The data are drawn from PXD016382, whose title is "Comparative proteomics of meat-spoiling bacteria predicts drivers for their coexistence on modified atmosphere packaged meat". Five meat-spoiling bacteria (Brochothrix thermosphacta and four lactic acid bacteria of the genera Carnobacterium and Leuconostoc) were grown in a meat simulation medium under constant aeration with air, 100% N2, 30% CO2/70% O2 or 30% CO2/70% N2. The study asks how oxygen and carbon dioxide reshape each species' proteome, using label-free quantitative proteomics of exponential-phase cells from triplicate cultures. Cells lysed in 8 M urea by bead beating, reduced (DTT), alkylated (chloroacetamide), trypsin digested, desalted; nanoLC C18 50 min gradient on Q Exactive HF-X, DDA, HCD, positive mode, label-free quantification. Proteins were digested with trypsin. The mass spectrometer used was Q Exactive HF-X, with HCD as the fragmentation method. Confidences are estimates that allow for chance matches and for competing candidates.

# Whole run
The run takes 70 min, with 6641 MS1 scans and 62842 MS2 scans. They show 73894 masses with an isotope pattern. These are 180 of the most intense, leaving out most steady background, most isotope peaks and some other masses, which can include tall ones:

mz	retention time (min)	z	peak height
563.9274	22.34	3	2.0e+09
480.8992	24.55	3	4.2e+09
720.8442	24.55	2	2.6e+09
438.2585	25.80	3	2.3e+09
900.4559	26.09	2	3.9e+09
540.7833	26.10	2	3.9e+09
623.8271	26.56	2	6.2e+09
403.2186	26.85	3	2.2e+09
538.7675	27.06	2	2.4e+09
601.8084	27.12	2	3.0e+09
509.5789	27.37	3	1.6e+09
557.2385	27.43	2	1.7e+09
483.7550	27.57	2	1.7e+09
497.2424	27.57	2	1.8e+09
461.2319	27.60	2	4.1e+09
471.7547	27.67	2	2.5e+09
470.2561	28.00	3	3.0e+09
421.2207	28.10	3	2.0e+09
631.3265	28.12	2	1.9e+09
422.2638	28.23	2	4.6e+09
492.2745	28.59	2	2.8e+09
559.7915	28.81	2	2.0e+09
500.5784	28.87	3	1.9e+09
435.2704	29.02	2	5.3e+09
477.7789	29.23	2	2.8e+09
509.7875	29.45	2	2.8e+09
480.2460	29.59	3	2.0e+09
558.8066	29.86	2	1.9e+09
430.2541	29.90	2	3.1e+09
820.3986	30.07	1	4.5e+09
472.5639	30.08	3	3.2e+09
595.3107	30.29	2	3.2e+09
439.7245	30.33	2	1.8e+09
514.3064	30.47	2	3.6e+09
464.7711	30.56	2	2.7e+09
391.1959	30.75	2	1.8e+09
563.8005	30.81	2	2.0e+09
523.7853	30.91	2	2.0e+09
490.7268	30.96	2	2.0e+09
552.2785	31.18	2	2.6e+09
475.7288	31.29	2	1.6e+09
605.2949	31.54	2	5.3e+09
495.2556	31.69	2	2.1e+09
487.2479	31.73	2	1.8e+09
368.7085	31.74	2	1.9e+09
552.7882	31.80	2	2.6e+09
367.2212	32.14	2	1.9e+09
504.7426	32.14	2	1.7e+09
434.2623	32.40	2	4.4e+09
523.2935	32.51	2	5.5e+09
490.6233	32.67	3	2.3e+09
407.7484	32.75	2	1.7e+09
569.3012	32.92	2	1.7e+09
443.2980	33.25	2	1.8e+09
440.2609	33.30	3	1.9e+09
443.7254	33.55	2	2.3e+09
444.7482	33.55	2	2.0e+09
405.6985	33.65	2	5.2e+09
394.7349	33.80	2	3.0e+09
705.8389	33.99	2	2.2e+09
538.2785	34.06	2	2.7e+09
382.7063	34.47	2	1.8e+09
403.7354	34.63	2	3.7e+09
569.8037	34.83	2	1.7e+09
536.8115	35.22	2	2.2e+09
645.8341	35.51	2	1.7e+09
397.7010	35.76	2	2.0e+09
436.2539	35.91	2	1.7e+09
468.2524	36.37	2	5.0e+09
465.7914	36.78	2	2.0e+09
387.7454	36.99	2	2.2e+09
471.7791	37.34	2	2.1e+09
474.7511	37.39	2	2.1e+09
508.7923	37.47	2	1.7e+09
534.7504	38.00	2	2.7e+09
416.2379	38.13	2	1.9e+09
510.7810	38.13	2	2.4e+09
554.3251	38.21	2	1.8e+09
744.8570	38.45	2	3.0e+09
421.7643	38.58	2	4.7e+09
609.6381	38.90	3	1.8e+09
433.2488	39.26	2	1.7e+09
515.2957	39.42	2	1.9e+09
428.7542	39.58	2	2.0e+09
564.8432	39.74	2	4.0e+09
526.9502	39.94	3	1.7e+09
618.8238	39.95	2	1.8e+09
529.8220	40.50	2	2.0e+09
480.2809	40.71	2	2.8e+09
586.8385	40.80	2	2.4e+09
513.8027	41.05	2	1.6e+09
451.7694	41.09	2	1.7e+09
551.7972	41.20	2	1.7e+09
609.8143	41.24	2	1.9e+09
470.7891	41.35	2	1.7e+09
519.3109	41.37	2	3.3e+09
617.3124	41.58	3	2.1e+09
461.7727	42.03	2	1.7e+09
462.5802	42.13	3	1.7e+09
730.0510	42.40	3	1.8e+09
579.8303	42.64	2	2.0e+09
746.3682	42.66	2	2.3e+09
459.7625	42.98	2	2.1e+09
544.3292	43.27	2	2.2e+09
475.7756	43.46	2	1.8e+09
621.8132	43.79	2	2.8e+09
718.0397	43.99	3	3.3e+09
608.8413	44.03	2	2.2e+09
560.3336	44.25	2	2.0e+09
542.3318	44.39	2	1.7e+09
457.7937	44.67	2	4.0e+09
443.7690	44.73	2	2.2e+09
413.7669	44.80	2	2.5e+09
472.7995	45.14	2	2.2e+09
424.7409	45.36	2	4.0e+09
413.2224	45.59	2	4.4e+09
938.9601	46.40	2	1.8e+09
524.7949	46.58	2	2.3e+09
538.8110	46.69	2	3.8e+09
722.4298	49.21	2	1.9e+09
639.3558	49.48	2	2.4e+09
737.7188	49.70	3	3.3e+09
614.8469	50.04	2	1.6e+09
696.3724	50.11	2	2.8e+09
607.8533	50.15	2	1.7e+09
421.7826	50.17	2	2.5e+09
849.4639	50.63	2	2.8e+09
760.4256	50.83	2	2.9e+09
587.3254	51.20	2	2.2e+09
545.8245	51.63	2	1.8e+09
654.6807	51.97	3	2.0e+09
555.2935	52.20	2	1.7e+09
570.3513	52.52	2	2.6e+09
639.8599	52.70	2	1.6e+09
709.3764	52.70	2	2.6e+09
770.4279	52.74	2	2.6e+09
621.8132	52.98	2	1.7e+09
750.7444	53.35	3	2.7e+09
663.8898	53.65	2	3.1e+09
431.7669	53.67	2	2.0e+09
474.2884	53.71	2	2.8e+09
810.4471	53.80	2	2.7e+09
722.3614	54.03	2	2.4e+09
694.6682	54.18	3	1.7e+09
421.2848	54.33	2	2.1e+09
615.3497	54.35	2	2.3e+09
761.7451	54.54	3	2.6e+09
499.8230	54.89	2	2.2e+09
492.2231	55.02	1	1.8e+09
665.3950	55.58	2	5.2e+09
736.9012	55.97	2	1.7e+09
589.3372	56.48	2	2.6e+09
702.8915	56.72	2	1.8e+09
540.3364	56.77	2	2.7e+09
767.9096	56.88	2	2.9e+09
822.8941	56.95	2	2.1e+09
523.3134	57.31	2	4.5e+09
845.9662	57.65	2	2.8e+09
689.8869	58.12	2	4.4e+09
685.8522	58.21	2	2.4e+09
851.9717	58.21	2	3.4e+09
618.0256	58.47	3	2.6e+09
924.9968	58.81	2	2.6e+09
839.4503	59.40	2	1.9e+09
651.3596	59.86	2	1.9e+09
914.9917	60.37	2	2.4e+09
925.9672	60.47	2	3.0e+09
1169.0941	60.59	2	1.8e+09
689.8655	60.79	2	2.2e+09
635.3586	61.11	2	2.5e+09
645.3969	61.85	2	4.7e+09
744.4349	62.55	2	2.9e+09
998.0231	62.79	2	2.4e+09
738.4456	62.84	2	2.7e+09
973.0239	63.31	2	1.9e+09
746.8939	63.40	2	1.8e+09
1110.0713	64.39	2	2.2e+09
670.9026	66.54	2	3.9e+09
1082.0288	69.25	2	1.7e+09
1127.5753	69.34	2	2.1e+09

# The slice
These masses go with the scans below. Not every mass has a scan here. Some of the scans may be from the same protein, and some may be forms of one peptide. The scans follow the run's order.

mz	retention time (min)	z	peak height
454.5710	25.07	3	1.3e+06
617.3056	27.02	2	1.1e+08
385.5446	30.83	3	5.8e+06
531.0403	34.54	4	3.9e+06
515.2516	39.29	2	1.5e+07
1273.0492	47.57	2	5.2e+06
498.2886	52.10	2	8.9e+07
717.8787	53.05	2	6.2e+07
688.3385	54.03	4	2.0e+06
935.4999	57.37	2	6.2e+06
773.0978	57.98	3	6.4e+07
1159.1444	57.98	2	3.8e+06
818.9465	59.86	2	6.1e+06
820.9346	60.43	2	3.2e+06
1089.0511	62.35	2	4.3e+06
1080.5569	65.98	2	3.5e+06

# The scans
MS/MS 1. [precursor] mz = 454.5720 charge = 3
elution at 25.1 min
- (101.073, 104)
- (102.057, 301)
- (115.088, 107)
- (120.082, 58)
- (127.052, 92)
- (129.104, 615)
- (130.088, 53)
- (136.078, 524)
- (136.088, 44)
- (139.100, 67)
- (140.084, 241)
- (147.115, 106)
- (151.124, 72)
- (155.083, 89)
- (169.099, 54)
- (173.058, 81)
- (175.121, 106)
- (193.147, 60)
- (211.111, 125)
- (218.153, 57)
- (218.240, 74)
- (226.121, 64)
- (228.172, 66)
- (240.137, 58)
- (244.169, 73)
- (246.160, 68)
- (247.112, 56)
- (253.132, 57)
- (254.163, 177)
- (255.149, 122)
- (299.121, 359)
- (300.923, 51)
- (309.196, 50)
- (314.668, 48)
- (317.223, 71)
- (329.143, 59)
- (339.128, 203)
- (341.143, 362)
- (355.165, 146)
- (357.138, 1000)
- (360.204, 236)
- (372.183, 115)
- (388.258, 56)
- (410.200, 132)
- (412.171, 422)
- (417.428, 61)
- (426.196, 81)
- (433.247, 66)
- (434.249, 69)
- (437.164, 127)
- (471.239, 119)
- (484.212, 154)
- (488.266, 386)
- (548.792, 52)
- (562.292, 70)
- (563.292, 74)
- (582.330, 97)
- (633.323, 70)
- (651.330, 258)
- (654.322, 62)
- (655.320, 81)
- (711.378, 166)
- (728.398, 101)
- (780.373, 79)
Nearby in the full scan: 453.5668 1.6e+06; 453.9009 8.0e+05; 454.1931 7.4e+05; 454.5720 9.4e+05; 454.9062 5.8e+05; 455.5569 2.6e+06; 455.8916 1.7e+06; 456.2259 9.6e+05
Matches:
1. KVPAGEEYQNAR: confident
Source protein: Glutathione biosynthesis bifunctional protein GshAB (gshAB, A0AAW9KDN7)
Labelled peaks: 101.073 = Q immonium, 102.057 = E immonium, 136.078 = Y immonium, 175.121 = y1, 226.121 = internal PAG, 228.172 = b2, 246.160 = y2, 355.165 = internal PAGE, 360.204 = y3, 471.239 = y4-NH3, 484.212 = internal PAGEE, 488.266 = y4, 582.330 = b6, 651.330 = y5, 711.378 = b7, 780.373 = y6

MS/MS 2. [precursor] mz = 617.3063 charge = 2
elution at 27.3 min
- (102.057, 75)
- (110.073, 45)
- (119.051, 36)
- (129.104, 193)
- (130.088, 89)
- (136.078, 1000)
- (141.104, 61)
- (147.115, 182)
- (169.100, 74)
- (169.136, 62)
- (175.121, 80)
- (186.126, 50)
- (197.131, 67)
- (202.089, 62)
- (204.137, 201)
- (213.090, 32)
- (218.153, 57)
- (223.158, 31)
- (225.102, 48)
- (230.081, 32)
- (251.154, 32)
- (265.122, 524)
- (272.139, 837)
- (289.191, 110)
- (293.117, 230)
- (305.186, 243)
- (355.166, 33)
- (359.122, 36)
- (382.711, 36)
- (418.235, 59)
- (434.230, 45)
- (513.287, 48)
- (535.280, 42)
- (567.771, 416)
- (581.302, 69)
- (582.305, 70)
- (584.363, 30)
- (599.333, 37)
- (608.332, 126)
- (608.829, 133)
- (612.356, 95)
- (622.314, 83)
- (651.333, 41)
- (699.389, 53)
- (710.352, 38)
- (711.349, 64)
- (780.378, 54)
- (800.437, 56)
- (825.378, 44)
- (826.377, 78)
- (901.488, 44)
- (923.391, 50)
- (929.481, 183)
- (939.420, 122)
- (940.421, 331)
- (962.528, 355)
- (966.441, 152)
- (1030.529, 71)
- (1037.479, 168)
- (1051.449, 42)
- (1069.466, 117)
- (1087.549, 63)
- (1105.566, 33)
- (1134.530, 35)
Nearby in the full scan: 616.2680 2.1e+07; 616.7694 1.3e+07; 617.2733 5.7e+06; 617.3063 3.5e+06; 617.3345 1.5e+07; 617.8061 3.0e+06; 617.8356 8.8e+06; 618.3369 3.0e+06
Against scan 1, the neutral mass is about 128.10 Da lighter. The peaks in common include scan 1's y1, y5 and y6.
Matches:
1. VPAGEEYQNAR: confident
Source protein: Glutathione biosynthesis bifunctional protein GshAB (gshAB, A0AAW9KDN7)
Labelled peaks: 102.057 = E immonium, 136.078 = Y immonium, 169.136 = a2, 175.121 = y1, 197.131 = b2, 355.166 = internal PAGE, 567.771 = y10++, 651.333 = y5, 780.378 = y6, 966.441 = y8, 1037.479 = y9, 1134.530 = y10

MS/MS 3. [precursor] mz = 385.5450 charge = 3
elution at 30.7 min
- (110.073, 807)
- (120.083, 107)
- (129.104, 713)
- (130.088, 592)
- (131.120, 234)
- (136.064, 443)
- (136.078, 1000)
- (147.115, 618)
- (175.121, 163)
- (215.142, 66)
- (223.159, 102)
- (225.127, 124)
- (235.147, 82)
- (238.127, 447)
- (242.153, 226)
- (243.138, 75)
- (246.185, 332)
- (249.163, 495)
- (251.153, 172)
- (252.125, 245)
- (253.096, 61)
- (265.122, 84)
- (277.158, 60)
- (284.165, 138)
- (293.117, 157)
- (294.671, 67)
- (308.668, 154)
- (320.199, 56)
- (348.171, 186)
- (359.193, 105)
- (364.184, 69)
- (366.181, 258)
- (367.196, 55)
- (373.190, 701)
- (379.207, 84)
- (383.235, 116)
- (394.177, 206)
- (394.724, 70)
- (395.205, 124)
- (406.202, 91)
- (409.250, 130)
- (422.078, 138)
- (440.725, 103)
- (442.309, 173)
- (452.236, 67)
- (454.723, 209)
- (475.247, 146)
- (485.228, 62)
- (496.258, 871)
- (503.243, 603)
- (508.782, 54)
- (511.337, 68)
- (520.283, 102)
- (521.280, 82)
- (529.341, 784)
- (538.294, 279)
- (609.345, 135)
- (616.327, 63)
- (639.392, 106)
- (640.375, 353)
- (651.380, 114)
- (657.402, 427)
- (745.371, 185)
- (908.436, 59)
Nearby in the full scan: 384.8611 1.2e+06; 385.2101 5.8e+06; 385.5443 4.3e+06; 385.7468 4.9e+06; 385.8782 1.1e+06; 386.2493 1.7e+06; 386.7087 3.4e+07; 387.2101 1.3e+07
Matches:
1. HLDHIEYVK as its M+1 isotope: confident
Source protein: Glutathione biosynthesis bifunctional protein GshAB (gshAB, A0AAW9KDN7)
Labelled peaks: 110.073 = H immonium, 129.104 = y1-H2O, 130.088 = y1-NH3, 136.078 = Y immonium, 147.115 = y1, 215.142 = internal IE-CO, 223.159 = a2, 225.127 = internal IE-H2O, 243.138 = internal IE, 246.185 = y2, 251.153 = b2, 252.125 = b4++, 253.096 = internal DH, 265.122 = internal EY-CO, 293.117 = internal EY, 308.668 = b5++, 348.171 = b3-H2O, 364.184 = b6-H2O++, 366.181 = b3, 373.190 = b6++, 379.207 = p-H2O+++, 394.724 = y6++, 406.202 = internal IEY, 409.250 = y3, 452.236 = y7++, 454.723 = b7++, 475.247 = a4, 485.228 = b4-H2O, 503.243 = b4, 508.782 = y8++, 520.283 = y4-H2O, 538.294 = y4, 616.327 = b5, 651.380 = y5, 745.371 = b6, 908.436 = b7

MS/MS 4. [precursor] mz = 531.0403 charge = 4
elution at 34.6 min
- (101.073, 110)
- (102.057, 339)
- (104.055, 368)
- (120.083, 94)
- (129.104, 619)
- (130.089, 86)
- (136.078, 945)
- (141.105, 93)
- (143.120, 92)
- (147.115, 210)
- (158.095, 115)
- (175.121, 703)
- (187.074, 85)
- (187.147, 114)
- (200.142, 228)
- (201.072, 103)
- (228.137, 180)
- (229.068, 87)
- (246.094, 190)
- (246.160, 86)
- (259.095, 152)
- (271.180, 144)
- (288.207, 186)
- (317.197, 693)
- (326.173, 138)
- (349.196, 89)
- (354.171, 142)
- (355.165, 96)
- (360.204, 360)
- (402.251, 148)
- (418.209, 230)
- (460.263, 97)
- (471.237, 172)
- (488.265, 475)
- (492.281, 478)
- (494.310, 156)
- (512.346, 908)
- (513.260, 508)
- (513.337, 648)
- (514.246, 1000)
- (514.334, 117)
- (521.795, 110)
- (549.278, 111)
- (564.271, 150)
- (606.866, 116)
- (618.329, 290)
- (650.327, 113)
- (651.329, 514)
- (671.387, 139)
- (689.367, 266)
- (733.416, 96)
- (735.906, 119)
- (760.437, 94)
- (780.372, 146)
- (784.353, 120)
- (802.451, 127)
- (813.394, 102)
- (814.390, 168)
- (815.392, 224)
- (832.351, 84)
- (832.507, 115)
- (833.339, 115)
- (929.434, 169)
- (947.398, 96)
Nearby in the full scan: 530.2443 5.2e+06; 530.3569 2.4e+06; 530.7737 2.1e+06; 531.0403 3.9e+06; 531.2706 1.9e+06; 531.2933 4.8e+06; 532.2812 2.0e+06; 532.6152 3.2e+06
Relative to scan 1, this peptide measures about 759.44 Da heavier. Recurring here: scan 1's y1, y2, y3, y4, y5 and y6.
Matches:
1. KVLAGAGYKVPAGEEYQNAR: fairly confident
Source protein: Glutathione biosynthesis bifunctional protein GshAB (gshAB, A0AAW9KDN7)
Labelled peaks: 101.073 = Q immonium, 102.057 = E immonium, 136.078 = Y immonium, 158.095 = y1-NH3, 175.121 = y1, 246.160 = y2, 326.173 = y5++, 355.165 = internal PAGE, 360.204 = y3, 471.237 = y4-NH3, 488.265 = y4, 494.310 = b10++, 606.866 = b13++, 651.329 = y5, 671.387 = b14++, 735.906 = b15++, 760.437 = b8, 780.372 = y6
Probable second peptide in the scan: MNYTAEMAK (2+), giving 147.115 = y1, 246.094 = b2, 349.196 = y3, 549.278 = y5, 650.327 = y6, 813.394 = y7

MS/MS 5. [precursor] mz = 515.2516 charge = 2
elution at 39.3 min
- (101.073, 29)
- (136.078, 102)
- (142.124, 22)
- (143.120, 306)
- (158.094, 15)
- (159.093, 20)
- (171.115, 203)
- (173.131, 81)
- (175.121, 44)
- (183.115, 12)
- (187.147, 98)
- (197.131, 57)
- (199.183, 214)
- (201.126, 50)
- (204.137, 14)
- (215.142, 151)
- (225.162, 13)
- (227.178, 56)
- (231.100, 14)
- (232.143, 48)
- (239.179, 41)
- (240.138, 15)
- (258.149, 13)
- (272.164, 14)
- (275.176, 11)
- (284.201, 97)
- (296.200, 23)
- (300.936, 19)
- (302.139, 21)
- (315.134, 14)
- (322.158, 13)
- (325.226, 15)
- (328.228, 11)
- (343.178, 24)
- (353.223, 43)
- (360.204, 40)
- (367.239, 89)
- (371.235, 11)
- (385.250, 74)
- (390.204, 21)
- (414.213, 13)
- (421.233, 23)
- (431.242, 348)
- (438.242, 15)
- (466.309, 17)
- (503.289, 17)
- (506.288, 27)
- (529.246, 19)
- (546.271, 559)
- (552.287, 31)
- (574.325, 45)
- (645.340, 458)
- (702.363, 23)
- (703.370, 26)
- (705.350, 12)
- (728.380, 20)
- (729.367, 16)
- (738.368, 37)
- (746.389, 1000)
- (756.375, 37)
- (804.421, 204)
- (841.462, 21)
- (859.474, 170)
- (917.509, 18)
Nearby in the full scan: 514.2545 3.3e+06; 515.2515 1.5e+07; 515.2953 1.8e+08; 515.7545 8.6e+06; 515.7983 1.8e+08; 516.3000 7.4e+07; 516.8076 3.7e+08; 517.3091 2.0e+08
Matches:
1. GAYWNYAGK: leaning
Source protein: Glutathione biosynthesis bifunctional protein GshAB (gshAB, A0AAW9KDN7), if the peptide is right
Labelled peaks: 101.073 = a2, 136.078 = Y immonium, 159.093 = W immonium, 204.137 = y2, 258.149 = y3-NH3, 275.176 = y3, 438.242 = y4, 552.287 = y5, 738.368 = y6
Probable second peptide in the scan: GLITVDAQGR (2+), giving 171.115 = b2, 175.121 = y1, 232.143 = y2, 284.201 = b3, 360.204 = y3, 385.250 = b4, 431.242 = y4, 546.271 = y5, 645.340 = y6, 746.389 = y7, 859.474 = y8

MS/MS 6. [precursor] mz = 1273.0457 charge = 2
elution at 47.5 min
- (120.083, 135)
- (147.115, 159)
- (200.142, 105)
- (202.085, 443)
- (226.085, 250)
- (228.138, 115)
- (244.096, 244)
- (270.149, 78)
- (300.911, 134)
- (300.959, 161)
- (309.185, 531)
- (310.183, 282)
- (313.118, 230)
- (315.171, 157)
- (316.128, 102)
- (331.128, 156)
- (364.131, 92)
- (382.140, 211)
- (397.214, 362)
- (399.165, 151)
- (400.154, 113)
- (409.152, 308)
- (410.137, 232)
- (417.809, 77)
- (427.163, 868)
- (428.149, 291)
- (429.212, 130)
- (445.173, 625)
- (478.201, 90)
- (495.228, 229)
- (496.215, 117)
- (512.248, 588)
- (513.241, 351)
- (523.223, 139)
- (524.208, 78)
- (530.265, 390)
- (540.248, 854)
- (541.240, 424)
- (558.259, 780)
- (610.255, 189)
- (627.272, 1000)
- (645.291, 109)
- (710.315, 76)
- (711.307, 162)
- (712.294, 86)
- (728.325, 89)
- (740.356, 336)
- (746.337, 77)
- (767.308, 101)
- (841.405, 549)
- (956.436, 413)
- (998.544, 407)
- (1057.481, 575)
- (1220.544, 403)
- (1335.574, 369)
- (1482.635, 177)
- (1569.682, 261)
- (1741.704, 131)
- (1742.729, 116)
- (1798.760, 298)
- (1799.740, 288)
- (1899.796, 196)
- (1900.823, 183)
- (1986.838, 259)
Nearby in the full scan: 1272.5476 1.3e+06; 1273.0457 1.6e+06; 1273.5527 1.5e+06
Matches:
1. ENSNISTGGDSFDYTDTIDDSYK as its M+1 isotope: confident
Source protein: Glutathione biosynthesis bifunctional protein GshAB (gshAB, A0AAW9KDN7)
Labelled peaks: 120.083 = F immonium, 147.115 = y1, 200.142 = internal NI-CO, 202.085 = internal NS, 226.085 = b2-H2O, 228.138 = internal NI, 244.096 = b2, 310.183 = y2, 313.118 = b3-H2O, 315.171 = internal SNI, 316.128 = internal NSN, 331.128 = b3, 397.214 = y3, 427.163 = b4-H2O, 428.149 = b4-NH3, 429.212 = internal NSNI, 445.173 = b4, 512.248 = y4, 530.265 = a5, 540.248 = b5-H2O, 541.240 = b5-NH3, 558.259 = b5, 627.272 = y5, 645.291 = b6, 728.325 = b7-H2O, 740.356 = y6, 746.337 = b7, 841.405 = y7, 956.436 = y8, 1057.481 = y9, 1220.544 = y10, 1335.574 = y11, 1482.635 = y12, 1569.682 = y13, 1798.760 = y16, 1899.796 = y17, 1986.838 = y18

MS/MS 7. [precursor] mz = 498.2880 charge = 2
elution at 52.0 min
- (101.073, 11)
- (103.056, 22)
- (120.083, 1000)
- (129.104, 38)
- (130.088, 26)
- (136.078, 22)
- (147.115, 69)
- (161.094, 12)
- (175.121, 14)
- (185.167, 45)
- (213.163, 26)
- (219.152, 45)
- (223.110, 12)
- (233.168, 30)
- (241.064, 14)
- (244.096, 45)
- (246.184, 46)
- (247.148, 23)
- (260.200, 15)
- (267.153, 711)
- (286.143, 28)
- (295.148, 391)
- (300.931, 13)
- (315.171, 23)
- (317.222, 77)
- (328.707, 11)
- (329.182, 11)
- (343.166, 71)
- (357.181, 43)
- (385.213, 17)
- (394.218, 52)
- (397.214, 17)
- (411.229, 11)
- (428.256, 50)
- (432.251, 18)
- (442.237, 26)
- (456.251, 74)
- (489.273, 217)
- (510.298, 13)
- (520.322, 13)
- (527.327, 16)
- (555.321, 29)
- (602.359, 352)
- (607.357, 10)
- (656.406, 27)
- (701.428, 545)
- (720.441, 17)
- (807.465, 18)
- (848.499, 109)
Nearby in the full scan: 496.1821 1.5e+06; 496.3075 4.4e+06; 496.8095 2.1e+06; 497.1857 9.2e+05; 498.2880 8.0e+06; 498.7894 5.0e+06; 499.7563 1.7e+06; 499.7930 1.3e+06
Matches:
1. FFVIGDAVK: confident
Source protein: Glutathione biosynthesis bifunctional protein GshAB (gshAB, A0AAW9KDN7)
Labelled peaks: 120.083 = F immonium, 129.104 = y1-H2O, 130.088 = y1-NH3, 147.115 = y1, 185.167 = internal VI-CO, 213.163 = internal VI, 219.152 = internal FV-CO, 244.096 = internal GDA, 246.184 = y2, 247.148 = internal FV, 267.153 = a2, 286.143 = internal IGD, 295.148 = b2, 317.222 = y3, 343.166 = internal GDAV, 357.181 = internal IGDA, 385.213 = internal VIGD, 394.218 = b3, 432.251 = y4, 489.273 = y5, 602.359 = y6, 701.428 = y7, 848.499 = y8

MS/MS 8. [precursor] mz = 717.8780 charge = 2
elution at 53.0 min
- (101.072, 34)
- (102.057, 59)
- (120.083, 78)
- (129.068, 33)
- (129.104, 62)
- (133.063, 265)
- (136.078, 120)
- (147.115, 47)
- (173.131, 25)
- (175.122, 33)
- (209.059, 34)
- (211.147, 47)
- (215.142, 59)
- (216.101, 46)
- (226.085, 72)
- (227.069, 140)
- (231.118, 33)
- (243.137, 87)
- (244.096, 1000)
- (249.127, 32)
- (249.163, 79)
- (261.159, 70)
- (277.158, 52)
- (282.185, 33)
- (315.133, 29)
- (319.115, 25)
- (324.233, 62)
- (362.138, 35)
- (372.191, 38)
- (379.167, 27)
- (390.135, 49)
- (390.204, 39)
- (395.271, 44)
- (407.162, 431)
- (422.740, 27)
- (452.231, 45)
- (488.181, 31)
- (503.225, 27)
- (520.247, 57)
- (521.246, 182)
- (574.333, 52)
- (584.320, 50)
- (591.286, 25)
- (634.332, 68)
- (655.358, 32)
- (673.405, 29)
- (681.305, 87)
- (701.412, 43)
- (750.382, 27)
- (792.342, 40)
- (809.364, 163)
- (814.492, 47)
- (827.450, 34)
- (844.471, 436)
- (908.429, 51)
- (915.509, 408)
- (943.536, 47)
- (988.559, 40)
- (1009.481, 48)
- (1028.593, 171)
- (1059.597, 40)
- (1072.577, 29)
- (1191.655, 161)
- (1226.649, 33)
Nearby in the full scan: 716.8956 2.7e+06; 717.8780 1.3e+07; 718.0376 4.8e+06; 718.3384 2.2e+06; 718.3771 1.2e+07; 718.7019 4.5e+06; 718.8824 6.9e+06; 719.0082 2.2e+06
Matches:
1. DQYIAPLIMENK: confident
Source protein: Glutathione biosynthesis bifunctional protein GshAB (gshAB, A0AAW9KDN7)
Labelled peaks: 101.072 = Q immonium, 102.057 = E immonium, 129.104 = y1-H2O, 136.078 = Y immonium, 147.115 = y1, 211.147 = internal PL, 216.101 = a2, 226.085 = b2-H2O, 227.069 = b2-NH3, 244.096 = b2, 249.163 = internal YI-CO, 261.159 = y2, 277.158 = internal YI, 282.185 = internal IAP, 324.233 = internal PLI, 372.191 = y3-H2O, 379.167 = a3, 390.135 = b3-NH3, 390.204 = y3, 395.271 = internal IAPL, 407.162 = b3, 422.740 = y7++, 503.225 = b4-NH3, 520.247 = b4, 521.246 = y4, 584.320 = internal PLIME, 591.286 = b5, 634.332 = y5, 827.450 = y7-NH3, 844.471 = y7, 915.509 = y8, 1028.593 = y9, 1191.655 = y10
Probable second peptide in the scan: KPYVVNIEEATVQNDNYR (3+), giving 175.122 = y1, 452.231 = y3, 681.305 = y5, 701.412 = b6, 809.364 = y6, 814.492 = b7, 908.429 = y7, 943.536 = b8, 1009.481 = y8, 1072.577 = b9

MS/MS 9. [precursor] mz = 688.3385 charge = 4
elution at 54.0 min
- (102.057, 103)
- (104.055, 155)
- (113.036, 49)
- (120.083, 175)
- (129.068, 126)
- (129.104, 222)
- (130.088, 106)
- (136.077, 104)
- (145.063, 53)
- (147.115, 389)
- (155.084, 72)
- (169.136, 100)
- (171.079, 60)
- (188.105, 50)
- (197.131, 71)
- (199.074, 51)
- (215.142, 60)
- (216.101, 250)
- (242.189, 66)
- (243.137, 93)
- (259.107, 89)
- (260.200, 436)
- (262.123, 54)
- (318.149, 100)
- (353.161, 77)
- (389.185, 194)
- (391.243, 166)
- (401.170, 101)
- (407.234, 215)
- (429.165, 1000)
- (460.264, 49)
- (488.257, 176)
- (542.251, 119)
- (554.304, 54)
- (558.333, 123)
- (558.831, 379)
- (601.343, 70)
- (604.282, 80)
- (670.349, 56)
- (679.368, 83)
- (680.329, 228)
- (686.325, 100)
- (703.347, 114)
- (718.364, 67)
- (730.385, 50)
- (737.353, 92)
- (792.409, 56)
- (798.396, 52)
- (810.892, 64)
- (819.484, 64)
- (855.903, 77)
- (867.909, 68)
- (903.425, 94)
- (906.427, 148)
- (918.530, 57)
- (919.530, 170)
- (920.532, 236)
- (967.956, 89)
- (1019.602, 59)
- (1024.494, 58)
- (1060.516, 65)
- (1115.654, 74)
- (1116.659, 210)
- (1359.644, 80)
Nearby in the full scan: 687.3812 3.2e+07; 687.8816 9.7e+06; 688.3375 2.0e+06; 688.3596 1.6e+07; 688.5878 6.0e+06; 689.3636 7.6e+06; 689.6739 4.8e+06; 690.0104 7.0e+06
Matches:
1. TNPGYAVIEANFNPAMHMHTFPYK: confident
Source protein: Glutathione biosynthesis bifunctional protein GshAB (gshAB, A0AAW9KDN7)
Labelled peaks: 102.057 = E immonium, 104.055 = M immonium, 120.083 = F immonium, 129.104 = y1-H2O, 130.088 = y1-NH3, 136.077 = Y immonium, 147.115 = y1, 188.105 = a2, 199.074 = b2-NH3, 216.101 = b2, 318.149 = internal PGY, 389.185 = internal PGYA, 407.234 = y3, 488.257 = internal PGYAV, 554.304 = y4, 601.343 = internal PGYAVI, 604.282 = b6, 680.329 = y11++, 686.325 = b7-NH3, 703.347 = b7, 737.353 = y12++, 792.409 = y6, 810.892 = y13++, 867.909 = y14++, 903.425 = y15++, 906.427 = y7-NH3, 967.956 = y16++, 1024.494 = y17++, 1060.516 = y8, 1359.644 = y11

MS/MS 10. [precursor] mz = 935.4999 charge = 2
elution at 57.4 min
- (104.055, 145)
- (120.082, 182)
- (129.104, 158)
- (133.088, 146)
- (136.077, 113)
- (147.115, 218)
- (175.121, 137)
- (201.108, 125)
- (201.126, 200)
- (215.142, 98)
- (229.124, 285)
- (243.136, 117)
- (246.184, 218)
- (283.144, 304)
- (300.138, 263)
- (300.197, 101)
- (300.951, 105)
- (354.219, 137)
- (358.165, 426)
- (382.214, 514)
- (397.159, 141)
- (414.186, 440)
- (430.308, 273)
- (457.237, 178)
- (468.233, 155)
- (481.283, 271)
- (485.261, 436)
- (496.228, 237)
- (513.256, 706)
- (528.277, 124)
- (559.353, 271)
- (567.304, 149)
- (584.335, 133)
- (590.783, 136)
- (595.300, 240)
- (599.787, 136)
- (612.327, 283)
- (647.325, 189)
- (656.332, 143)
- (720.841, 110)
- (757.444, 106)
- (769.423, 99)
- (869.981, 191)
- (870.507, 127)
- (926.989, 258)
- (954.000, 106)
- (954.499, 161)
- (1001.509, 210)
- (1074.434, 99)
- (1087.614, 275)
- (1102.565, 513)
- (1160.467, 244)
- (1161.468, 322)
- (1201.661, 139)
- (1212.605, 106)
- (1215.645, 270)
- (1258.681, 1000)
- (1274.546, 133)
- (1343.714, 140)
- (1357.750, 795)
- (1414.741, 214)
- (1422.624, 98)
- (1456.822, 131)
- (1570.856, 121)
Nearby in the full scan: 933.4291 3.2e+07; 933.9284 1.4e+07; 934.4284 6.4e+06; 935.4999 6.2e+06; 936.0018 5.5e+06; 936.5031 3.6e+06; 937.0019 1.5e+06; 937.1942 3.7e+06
Matches:
1. MPANVVGNGEQTIEALVK: confident
Source protein: Glutathione biosynthesis bifunctional protein GshAB (gshAB, A0AAW9KDN7)
Labelled peaks: 104.055 = M immonium, 129.104 = y1-H2O, 147.115 = y1, 201.108 = a2, 215.142 = internal TI, 243.136 = internal IE, 246.184 = y2, 283.144 = internal PAN, 300.138 = b3, 382.214 = internal PANV, 397.159 = b4-NH3, 414.186 = b4, 430.308 = y4, 481.283 = internal PANVV, 485.261 = a5, 496.228 = b5-NH3, 513.256 = b5, 559.353 = y5, 584.335 = a6, 595.300 = b6-NH3, 612.327 = b6, 869.981 = y17++, 926.989 = p-NH3++, 1087.614 = y10, 1201.661 = y11, 1258.681 = y12, 1357.750 = y13, 1456.822 = y14, 1570.856 = y15

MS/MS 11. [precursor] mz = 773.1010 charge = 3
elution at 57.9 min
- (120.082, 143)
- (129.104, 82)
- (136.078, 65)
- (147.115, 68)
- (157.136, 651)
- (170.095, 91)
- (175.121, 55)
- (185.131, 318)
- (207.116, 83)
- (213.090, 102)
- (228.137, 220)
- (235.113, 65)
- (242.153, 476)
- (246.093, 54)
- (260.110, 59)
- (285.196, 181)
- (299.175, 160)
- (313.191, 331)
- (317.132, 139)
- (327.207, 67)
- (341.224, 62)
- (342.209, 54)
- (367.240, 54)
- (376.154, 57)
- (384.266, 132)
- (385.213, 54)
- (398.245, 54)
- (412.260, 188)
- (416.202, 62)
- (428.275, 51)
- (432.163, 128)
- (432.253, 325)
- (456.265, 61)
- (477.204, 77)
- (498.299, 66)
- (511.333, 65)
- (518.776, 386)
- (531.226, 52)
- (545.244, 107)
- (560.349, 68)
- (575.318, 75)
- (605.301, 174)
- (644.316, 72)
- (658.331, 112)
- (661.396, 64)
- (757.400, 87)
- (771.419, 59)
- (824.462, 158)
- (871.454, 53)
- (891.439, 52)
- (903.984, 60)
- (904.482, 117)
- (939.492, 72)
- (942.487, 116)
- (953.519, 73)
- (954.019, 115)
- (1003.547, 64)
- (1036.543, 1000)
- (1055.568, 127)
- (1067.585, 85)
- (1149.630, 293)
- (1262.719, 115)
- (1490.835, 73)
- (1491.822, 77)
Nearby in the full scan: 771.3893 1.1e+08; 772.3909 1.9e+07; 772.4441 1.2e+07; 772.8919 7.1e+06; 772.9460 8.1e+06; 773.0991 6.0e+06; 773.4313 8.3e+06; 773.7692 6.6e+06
Matches:
1. ALGAVVC(cam)GVDLIIPDYTKPSTK: confident
Source protein: Glutathione biosynthesis bifunctional protein GshAB (gshAB, A0AAW9KDN7)
Labelled peaks: 129.104 = y1-H2O, 136.078 = Y immonium, 147.115 = y1, 157.136 = a2, 185.131 = b2, 213.090 = internal PD, 228.137 = internal GAV, 242.153 = b3, 260.110 = internal VC(cam), 285.196 = a4, 313.191 = b4, 317.132 = internal VC(cam)G, 327.207 = internal TKP, 341.224 = internal LGAV, 342.209 = internal DLI, 376.154 = internal PDY, 384.266 = a5, 385.213 = internal GVDL, 412.260 = b5, 416.202 = internal VVC(cam)G, 432.163 = internal C(cam)GVD, 432.253 = y4, 477.204 = internal PDYT, 511.333 = b6, 518.776 = y9++, 560.349 = y5, 575.318 = y10++, 605.301 = internal PDYTK, 661.396 = y6, 824.462 = y7, 903.984 = y16++, 904.482 = y16++ 13C, 939.492 = y8, 942.487 = b10, 953.519 = y17++, 954.019 = y17++ 13C, 1036.543 = y9, 1055.568 = b11, 1149.630 = y10, 1262.719 = y11, 1490.835 = y13

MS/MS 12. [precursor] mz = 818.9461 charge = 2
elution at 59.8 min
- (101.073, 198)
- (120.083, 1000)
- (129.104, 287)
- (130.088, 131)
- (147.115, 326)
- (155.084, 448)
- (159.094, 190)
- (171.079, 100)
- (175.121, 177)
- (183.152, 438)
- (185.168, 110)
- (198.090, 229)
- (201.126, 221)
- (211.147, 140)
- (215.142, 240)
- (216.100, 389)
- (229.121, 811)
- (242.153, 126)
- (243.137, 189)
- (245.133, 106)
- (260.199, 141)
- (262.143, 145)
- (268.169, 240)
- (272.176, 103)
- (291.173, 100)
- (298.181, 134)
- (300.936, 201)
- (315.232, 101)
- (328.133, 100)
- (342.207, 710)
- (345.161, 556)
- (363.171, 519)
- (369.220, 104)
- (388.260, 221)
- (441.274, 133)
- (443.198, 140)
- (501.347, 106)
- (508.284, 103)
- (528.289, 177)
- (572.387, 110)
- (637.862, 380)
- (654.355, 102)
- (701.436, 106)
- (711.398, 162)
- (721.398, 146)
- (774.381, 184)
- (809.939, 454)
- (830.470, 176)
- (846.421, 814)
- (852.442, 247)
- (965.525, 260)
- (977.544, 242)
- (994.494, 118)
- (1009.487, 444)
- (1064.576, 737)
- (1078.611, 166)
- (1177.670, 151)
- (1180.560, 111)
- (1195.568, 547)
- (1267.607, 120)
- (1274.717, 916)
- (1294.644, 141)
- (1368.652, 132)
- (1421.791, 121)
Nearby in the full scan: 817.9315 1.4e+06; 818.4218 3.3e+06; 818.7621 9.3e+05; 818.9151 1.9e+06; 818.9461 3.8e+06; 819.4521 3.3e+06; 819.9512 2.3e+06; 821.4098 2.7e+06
Matches:
1. ELSTQLLMFDAIQK: fairly confident
Source protein: Glutathione biosynthesis bifunctional protein GshAB (gshAB, A0AAW9KDN7)
Labelled peaks: 101.073 = Q immonium, 120.083 = F immonium, 129.104 = y1-H2O, 130.088 = y1-NH3, 147.115 = y1, 215.142 = a2, 243.137 = b2, 388.260 = y3, 721.398 = y6, 809.939 = p-H2O++, 852.442 = y7, 965.525 = y8, 1078.611 = y9

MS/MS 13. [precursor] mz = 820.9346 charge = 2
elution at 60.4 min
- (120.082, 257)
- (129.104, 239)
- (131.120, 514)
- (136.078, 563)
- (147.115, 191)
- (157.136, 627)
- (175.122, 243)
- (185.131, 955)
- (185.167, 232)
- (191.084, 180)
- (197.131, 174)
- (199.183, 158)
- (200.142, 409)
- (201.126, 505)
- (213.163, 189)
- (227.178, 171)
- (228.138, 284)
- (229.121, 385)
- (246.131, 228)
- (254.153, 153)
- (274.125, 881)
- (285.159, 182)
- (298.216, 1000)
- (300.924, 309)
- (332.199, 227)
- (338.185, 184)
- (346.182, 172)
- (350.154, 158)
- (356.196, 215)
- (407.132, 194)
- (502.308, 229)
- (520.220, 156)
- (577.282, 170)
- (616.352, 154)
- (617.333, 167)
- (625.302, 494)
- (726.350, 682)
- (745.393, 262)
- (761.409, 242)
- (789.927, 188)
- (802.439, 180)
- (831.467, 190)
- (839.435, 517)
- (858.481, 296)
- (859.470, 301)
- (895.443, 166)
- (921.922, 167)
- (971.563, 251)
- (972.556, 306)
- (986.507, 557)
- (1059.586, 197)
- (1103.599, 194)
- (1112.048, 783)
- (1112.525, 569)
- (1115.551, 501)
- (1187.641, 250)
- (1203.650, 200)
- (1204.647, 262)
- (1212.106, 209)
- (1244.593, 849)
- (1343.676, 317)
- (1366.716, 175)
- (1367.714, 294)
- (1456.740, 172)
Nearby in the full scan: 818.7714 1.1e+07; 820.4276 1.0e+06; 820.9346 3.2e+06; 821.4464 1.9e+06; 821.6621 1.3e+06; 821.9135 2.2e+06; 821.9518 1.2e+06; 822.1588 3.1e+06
Matches:
1. AILVEEFITGTEYR: fairly confident
Source protein: Glutathione biosynthesis bifunctional protein GshAB (gshAB, A0AAW9KDN7)
Labelled peaks: 120.082 = F immonium, 136.078 = Y immonium, 157.136 = a2, 175.122 = y1, 185.131 = b2, 298.216 = b3, 338.185 = y2, 625.302 = y5, 726.350 = y6, 802.439 = b7, 839.435 = y7, 986.507 = y8, 1115.551 = y9, 1244.593 = y10, 1343.676 = y11, 1456.740 = y12
Probable second peptide in the scan: GVGAAVQDIANLSIEGK (2+), giving 147.115 = y1, 285.159 = b4, 356.196 = b5, 831.467 = y8, 1059.586 = y10, 1187.641 = y11

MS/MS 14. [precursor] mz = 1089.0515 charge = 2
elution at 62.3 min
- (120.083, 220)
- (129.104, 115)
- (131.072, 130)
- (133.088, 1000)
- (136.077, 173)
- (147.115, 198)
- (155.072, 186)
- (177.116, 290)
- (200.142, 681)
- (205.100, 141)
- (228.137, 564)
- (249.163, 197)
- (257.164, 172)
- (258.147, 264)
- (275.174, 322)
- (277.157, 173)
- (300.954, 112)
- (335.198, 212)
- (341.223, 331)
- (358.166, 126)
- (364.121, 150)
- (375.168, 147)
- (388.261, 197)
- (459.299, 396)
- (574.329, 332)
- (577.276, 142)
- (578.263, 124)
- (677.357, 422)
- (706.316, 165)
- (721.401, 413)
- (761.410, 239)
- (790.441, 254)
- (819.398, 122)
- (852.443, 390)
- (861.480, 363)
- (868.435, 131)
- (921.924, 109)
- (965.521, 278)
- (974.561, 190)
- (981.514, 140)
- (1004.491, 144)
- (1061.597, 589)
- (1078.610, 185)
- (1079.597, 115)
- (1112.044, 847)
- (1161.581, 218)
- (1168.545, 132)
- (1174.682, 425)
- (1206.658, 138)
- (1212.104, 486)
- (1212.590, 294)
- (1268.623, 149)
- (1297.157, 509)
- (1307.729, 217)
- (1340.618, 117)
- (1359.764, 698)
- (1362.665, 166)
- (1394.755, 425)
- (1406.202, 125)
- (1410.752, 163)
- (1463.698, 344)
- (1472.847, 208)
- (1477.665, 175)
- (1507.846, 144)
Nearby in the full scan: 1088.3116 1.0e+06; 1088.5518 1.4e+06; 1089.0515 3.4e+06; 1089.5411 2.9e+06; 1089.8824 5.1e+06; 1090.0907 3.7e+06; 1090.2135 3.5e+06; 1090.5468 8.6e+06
Matches:
1. GFTSM(ox)ELSTQLLMFDAIQK as its M+1 isotope: confident
Source protein: Glutathione biosynthesis bifunctional protein GshAB (gshAB, A0AAW9KDN7)
Labelled peaks: 120.083 = F immonium, 129.104 = y1-H2O, 147.115 = y1, 205.100 = b2, 257.164 = y2-H2O, 258.147 = y2-NH3, 275.174 = y2, 364.121 = internal SM(ox)E, 375.168 = b4-H2O, 388.261 = y3, 459.299 = y4, 574.329 = y5, 721.401 = y6, 852.443 = y7, 965.521 = y8, 1061.597 = y9-NH3, 1078.610 = y9, 1206.658 = y10, 1307.729 = y11, 1394.755 = y12, 1507.846 = y13

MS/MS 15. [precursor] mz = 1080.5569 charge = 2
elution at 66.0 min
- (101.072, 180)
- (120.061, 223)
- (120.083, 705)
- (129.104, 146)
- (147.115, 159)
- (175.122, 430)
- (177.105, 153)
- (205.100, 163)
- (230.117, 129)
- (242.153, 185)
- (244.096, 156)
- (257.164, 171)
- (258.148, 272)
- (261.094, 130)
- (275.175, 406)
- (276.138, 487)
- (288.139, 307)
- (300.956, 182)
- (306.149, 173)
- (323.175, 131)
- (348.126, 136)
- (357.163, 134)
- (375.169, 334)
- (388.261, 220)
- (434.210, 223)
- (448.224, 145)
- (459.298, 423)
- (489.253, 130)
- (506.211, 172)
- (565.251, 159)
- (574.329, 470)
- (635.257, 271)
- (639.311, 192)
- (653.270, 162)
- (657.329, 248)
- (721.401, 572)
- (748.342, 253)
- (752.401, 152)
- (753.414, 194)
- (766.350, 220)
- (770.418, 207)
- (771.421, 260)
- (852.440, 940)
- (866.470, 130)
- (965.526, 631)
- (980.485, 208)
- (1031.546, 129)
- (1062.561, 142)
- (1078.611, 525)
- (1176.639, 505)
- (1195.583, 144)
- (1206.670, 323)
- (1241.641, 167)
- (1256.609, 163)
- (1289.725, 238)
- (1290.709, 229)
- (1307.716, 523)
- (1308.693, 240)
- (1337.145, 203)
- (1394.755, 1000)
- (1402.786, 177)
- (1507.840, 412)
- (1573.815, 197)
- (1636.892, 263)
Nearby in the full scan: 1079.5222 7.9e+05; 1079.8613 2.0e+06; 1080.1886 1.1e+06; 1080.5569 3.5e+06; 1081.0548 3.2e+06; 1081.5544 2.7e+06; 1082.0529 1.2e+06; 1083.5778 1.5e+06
Relative to scan 12, the neutral mass is about 523.22 Da heavier. Shared peaks include scan 12's y1, y3, y6, y7, y8 and y9. Moved by the same mass: that scan's b2 to 766.350 (b7 here).
Matches:
1. GFTSMELSTQLLMFDAIQK: confident
Source protein: Glutathione biosynthesis bifunctional protein GshAB (gshAB, A0AAW9KDN7)
Labelled peaks: 101.072 = Q immonium, 120.083 = F immonium, 129.104 = y1-H2O, 147.115 = y1, 177.105 = a2, 205.100 = b2, 230.117 = internal TQ, 242.153 = internal QL, 257.164 = y2-H2O, 258.148 = y2-NH3, 261.094 = internal ME, 275.175 = y2, 288.139 = b3-H2O, 306.149 = b3, 348.126 = internal SME, 375.169 = b4-H2O, 388.261 = y3, 459.298 = y4, 506.211 = b5-H2O, 574.329 = y5, 635.257 = b6-H2O, 653.270 = b6, 721.401 = y6, 748.342 = b7-H2O, 766.350 = b7, 852.440 = y7, 965.526 = y8, 1078.611 = y9, 1195.583 = b11, 1206.670 = y10, 1307.716 = y11, 1394.755 = y12, 1507.840 = y13, 1636.892 = y14

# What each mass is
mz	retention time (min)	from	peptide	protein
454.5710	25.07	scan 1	KVPAGEEYQNAR	gshAB
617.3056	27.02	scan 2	VPAGEEYQNAR	gshAB
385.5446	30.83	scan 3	HLDHIEYVK as its M+1 isotope	gshAB
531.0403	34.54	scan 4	KVLAGAGYKVPAGEEYQNAR	gshAB
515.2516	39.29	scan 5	GAYWNYAGK (uncertain)	gshAB, if the peptide is right
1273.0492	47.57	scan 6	ENSNISTGGDSFDYTDTIDDSYK as its M+1 isotope	gshAB
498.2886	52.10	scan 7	FFVIGDAVK	gshAB
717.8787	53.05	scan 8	DQYIAPLIMENK	gshAB
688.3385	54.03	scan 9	TNPGYAVIEANFNPAMHMHTFPYK	gshAB
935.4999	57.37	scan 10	MPANVVGNGEQTIEALVK	gshAB
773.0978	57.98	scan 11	ALGAVVC(cam)GVDLIIPDYTKPSTK	gshAB
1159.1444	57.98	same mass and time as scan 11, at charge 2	ALGAVVC(cam)GVDLIIPDYTKPSTK	gshAB
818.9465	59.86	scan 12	ELSTQLLMFDAIQK	gshAB
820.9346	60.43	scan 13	AILVEEFITGTEYR	gshAB
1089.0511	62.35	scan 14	GFTSM(ox)ELSTQLLMFDAIQK as its M+1 isotope	gshAB
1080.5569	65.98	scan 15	GFTSMELSTQLLMFDAIQK	gshAB

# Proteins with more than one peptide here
- Scans 1, 2, 3, 4, 6, 7, 8, 9, 10, 11, 12, 13, 14 and 15: 13 peptides of Glutathione biosynthesis bifunctional protein GshAB (gshAB, A0AAW9KDN7). These scans cover residues 427-445, 463-471, 479-490, 495-514, 566-588, 594-611, 661-683 and 692-737 of its 758 residues. Scan 5 may belong here too.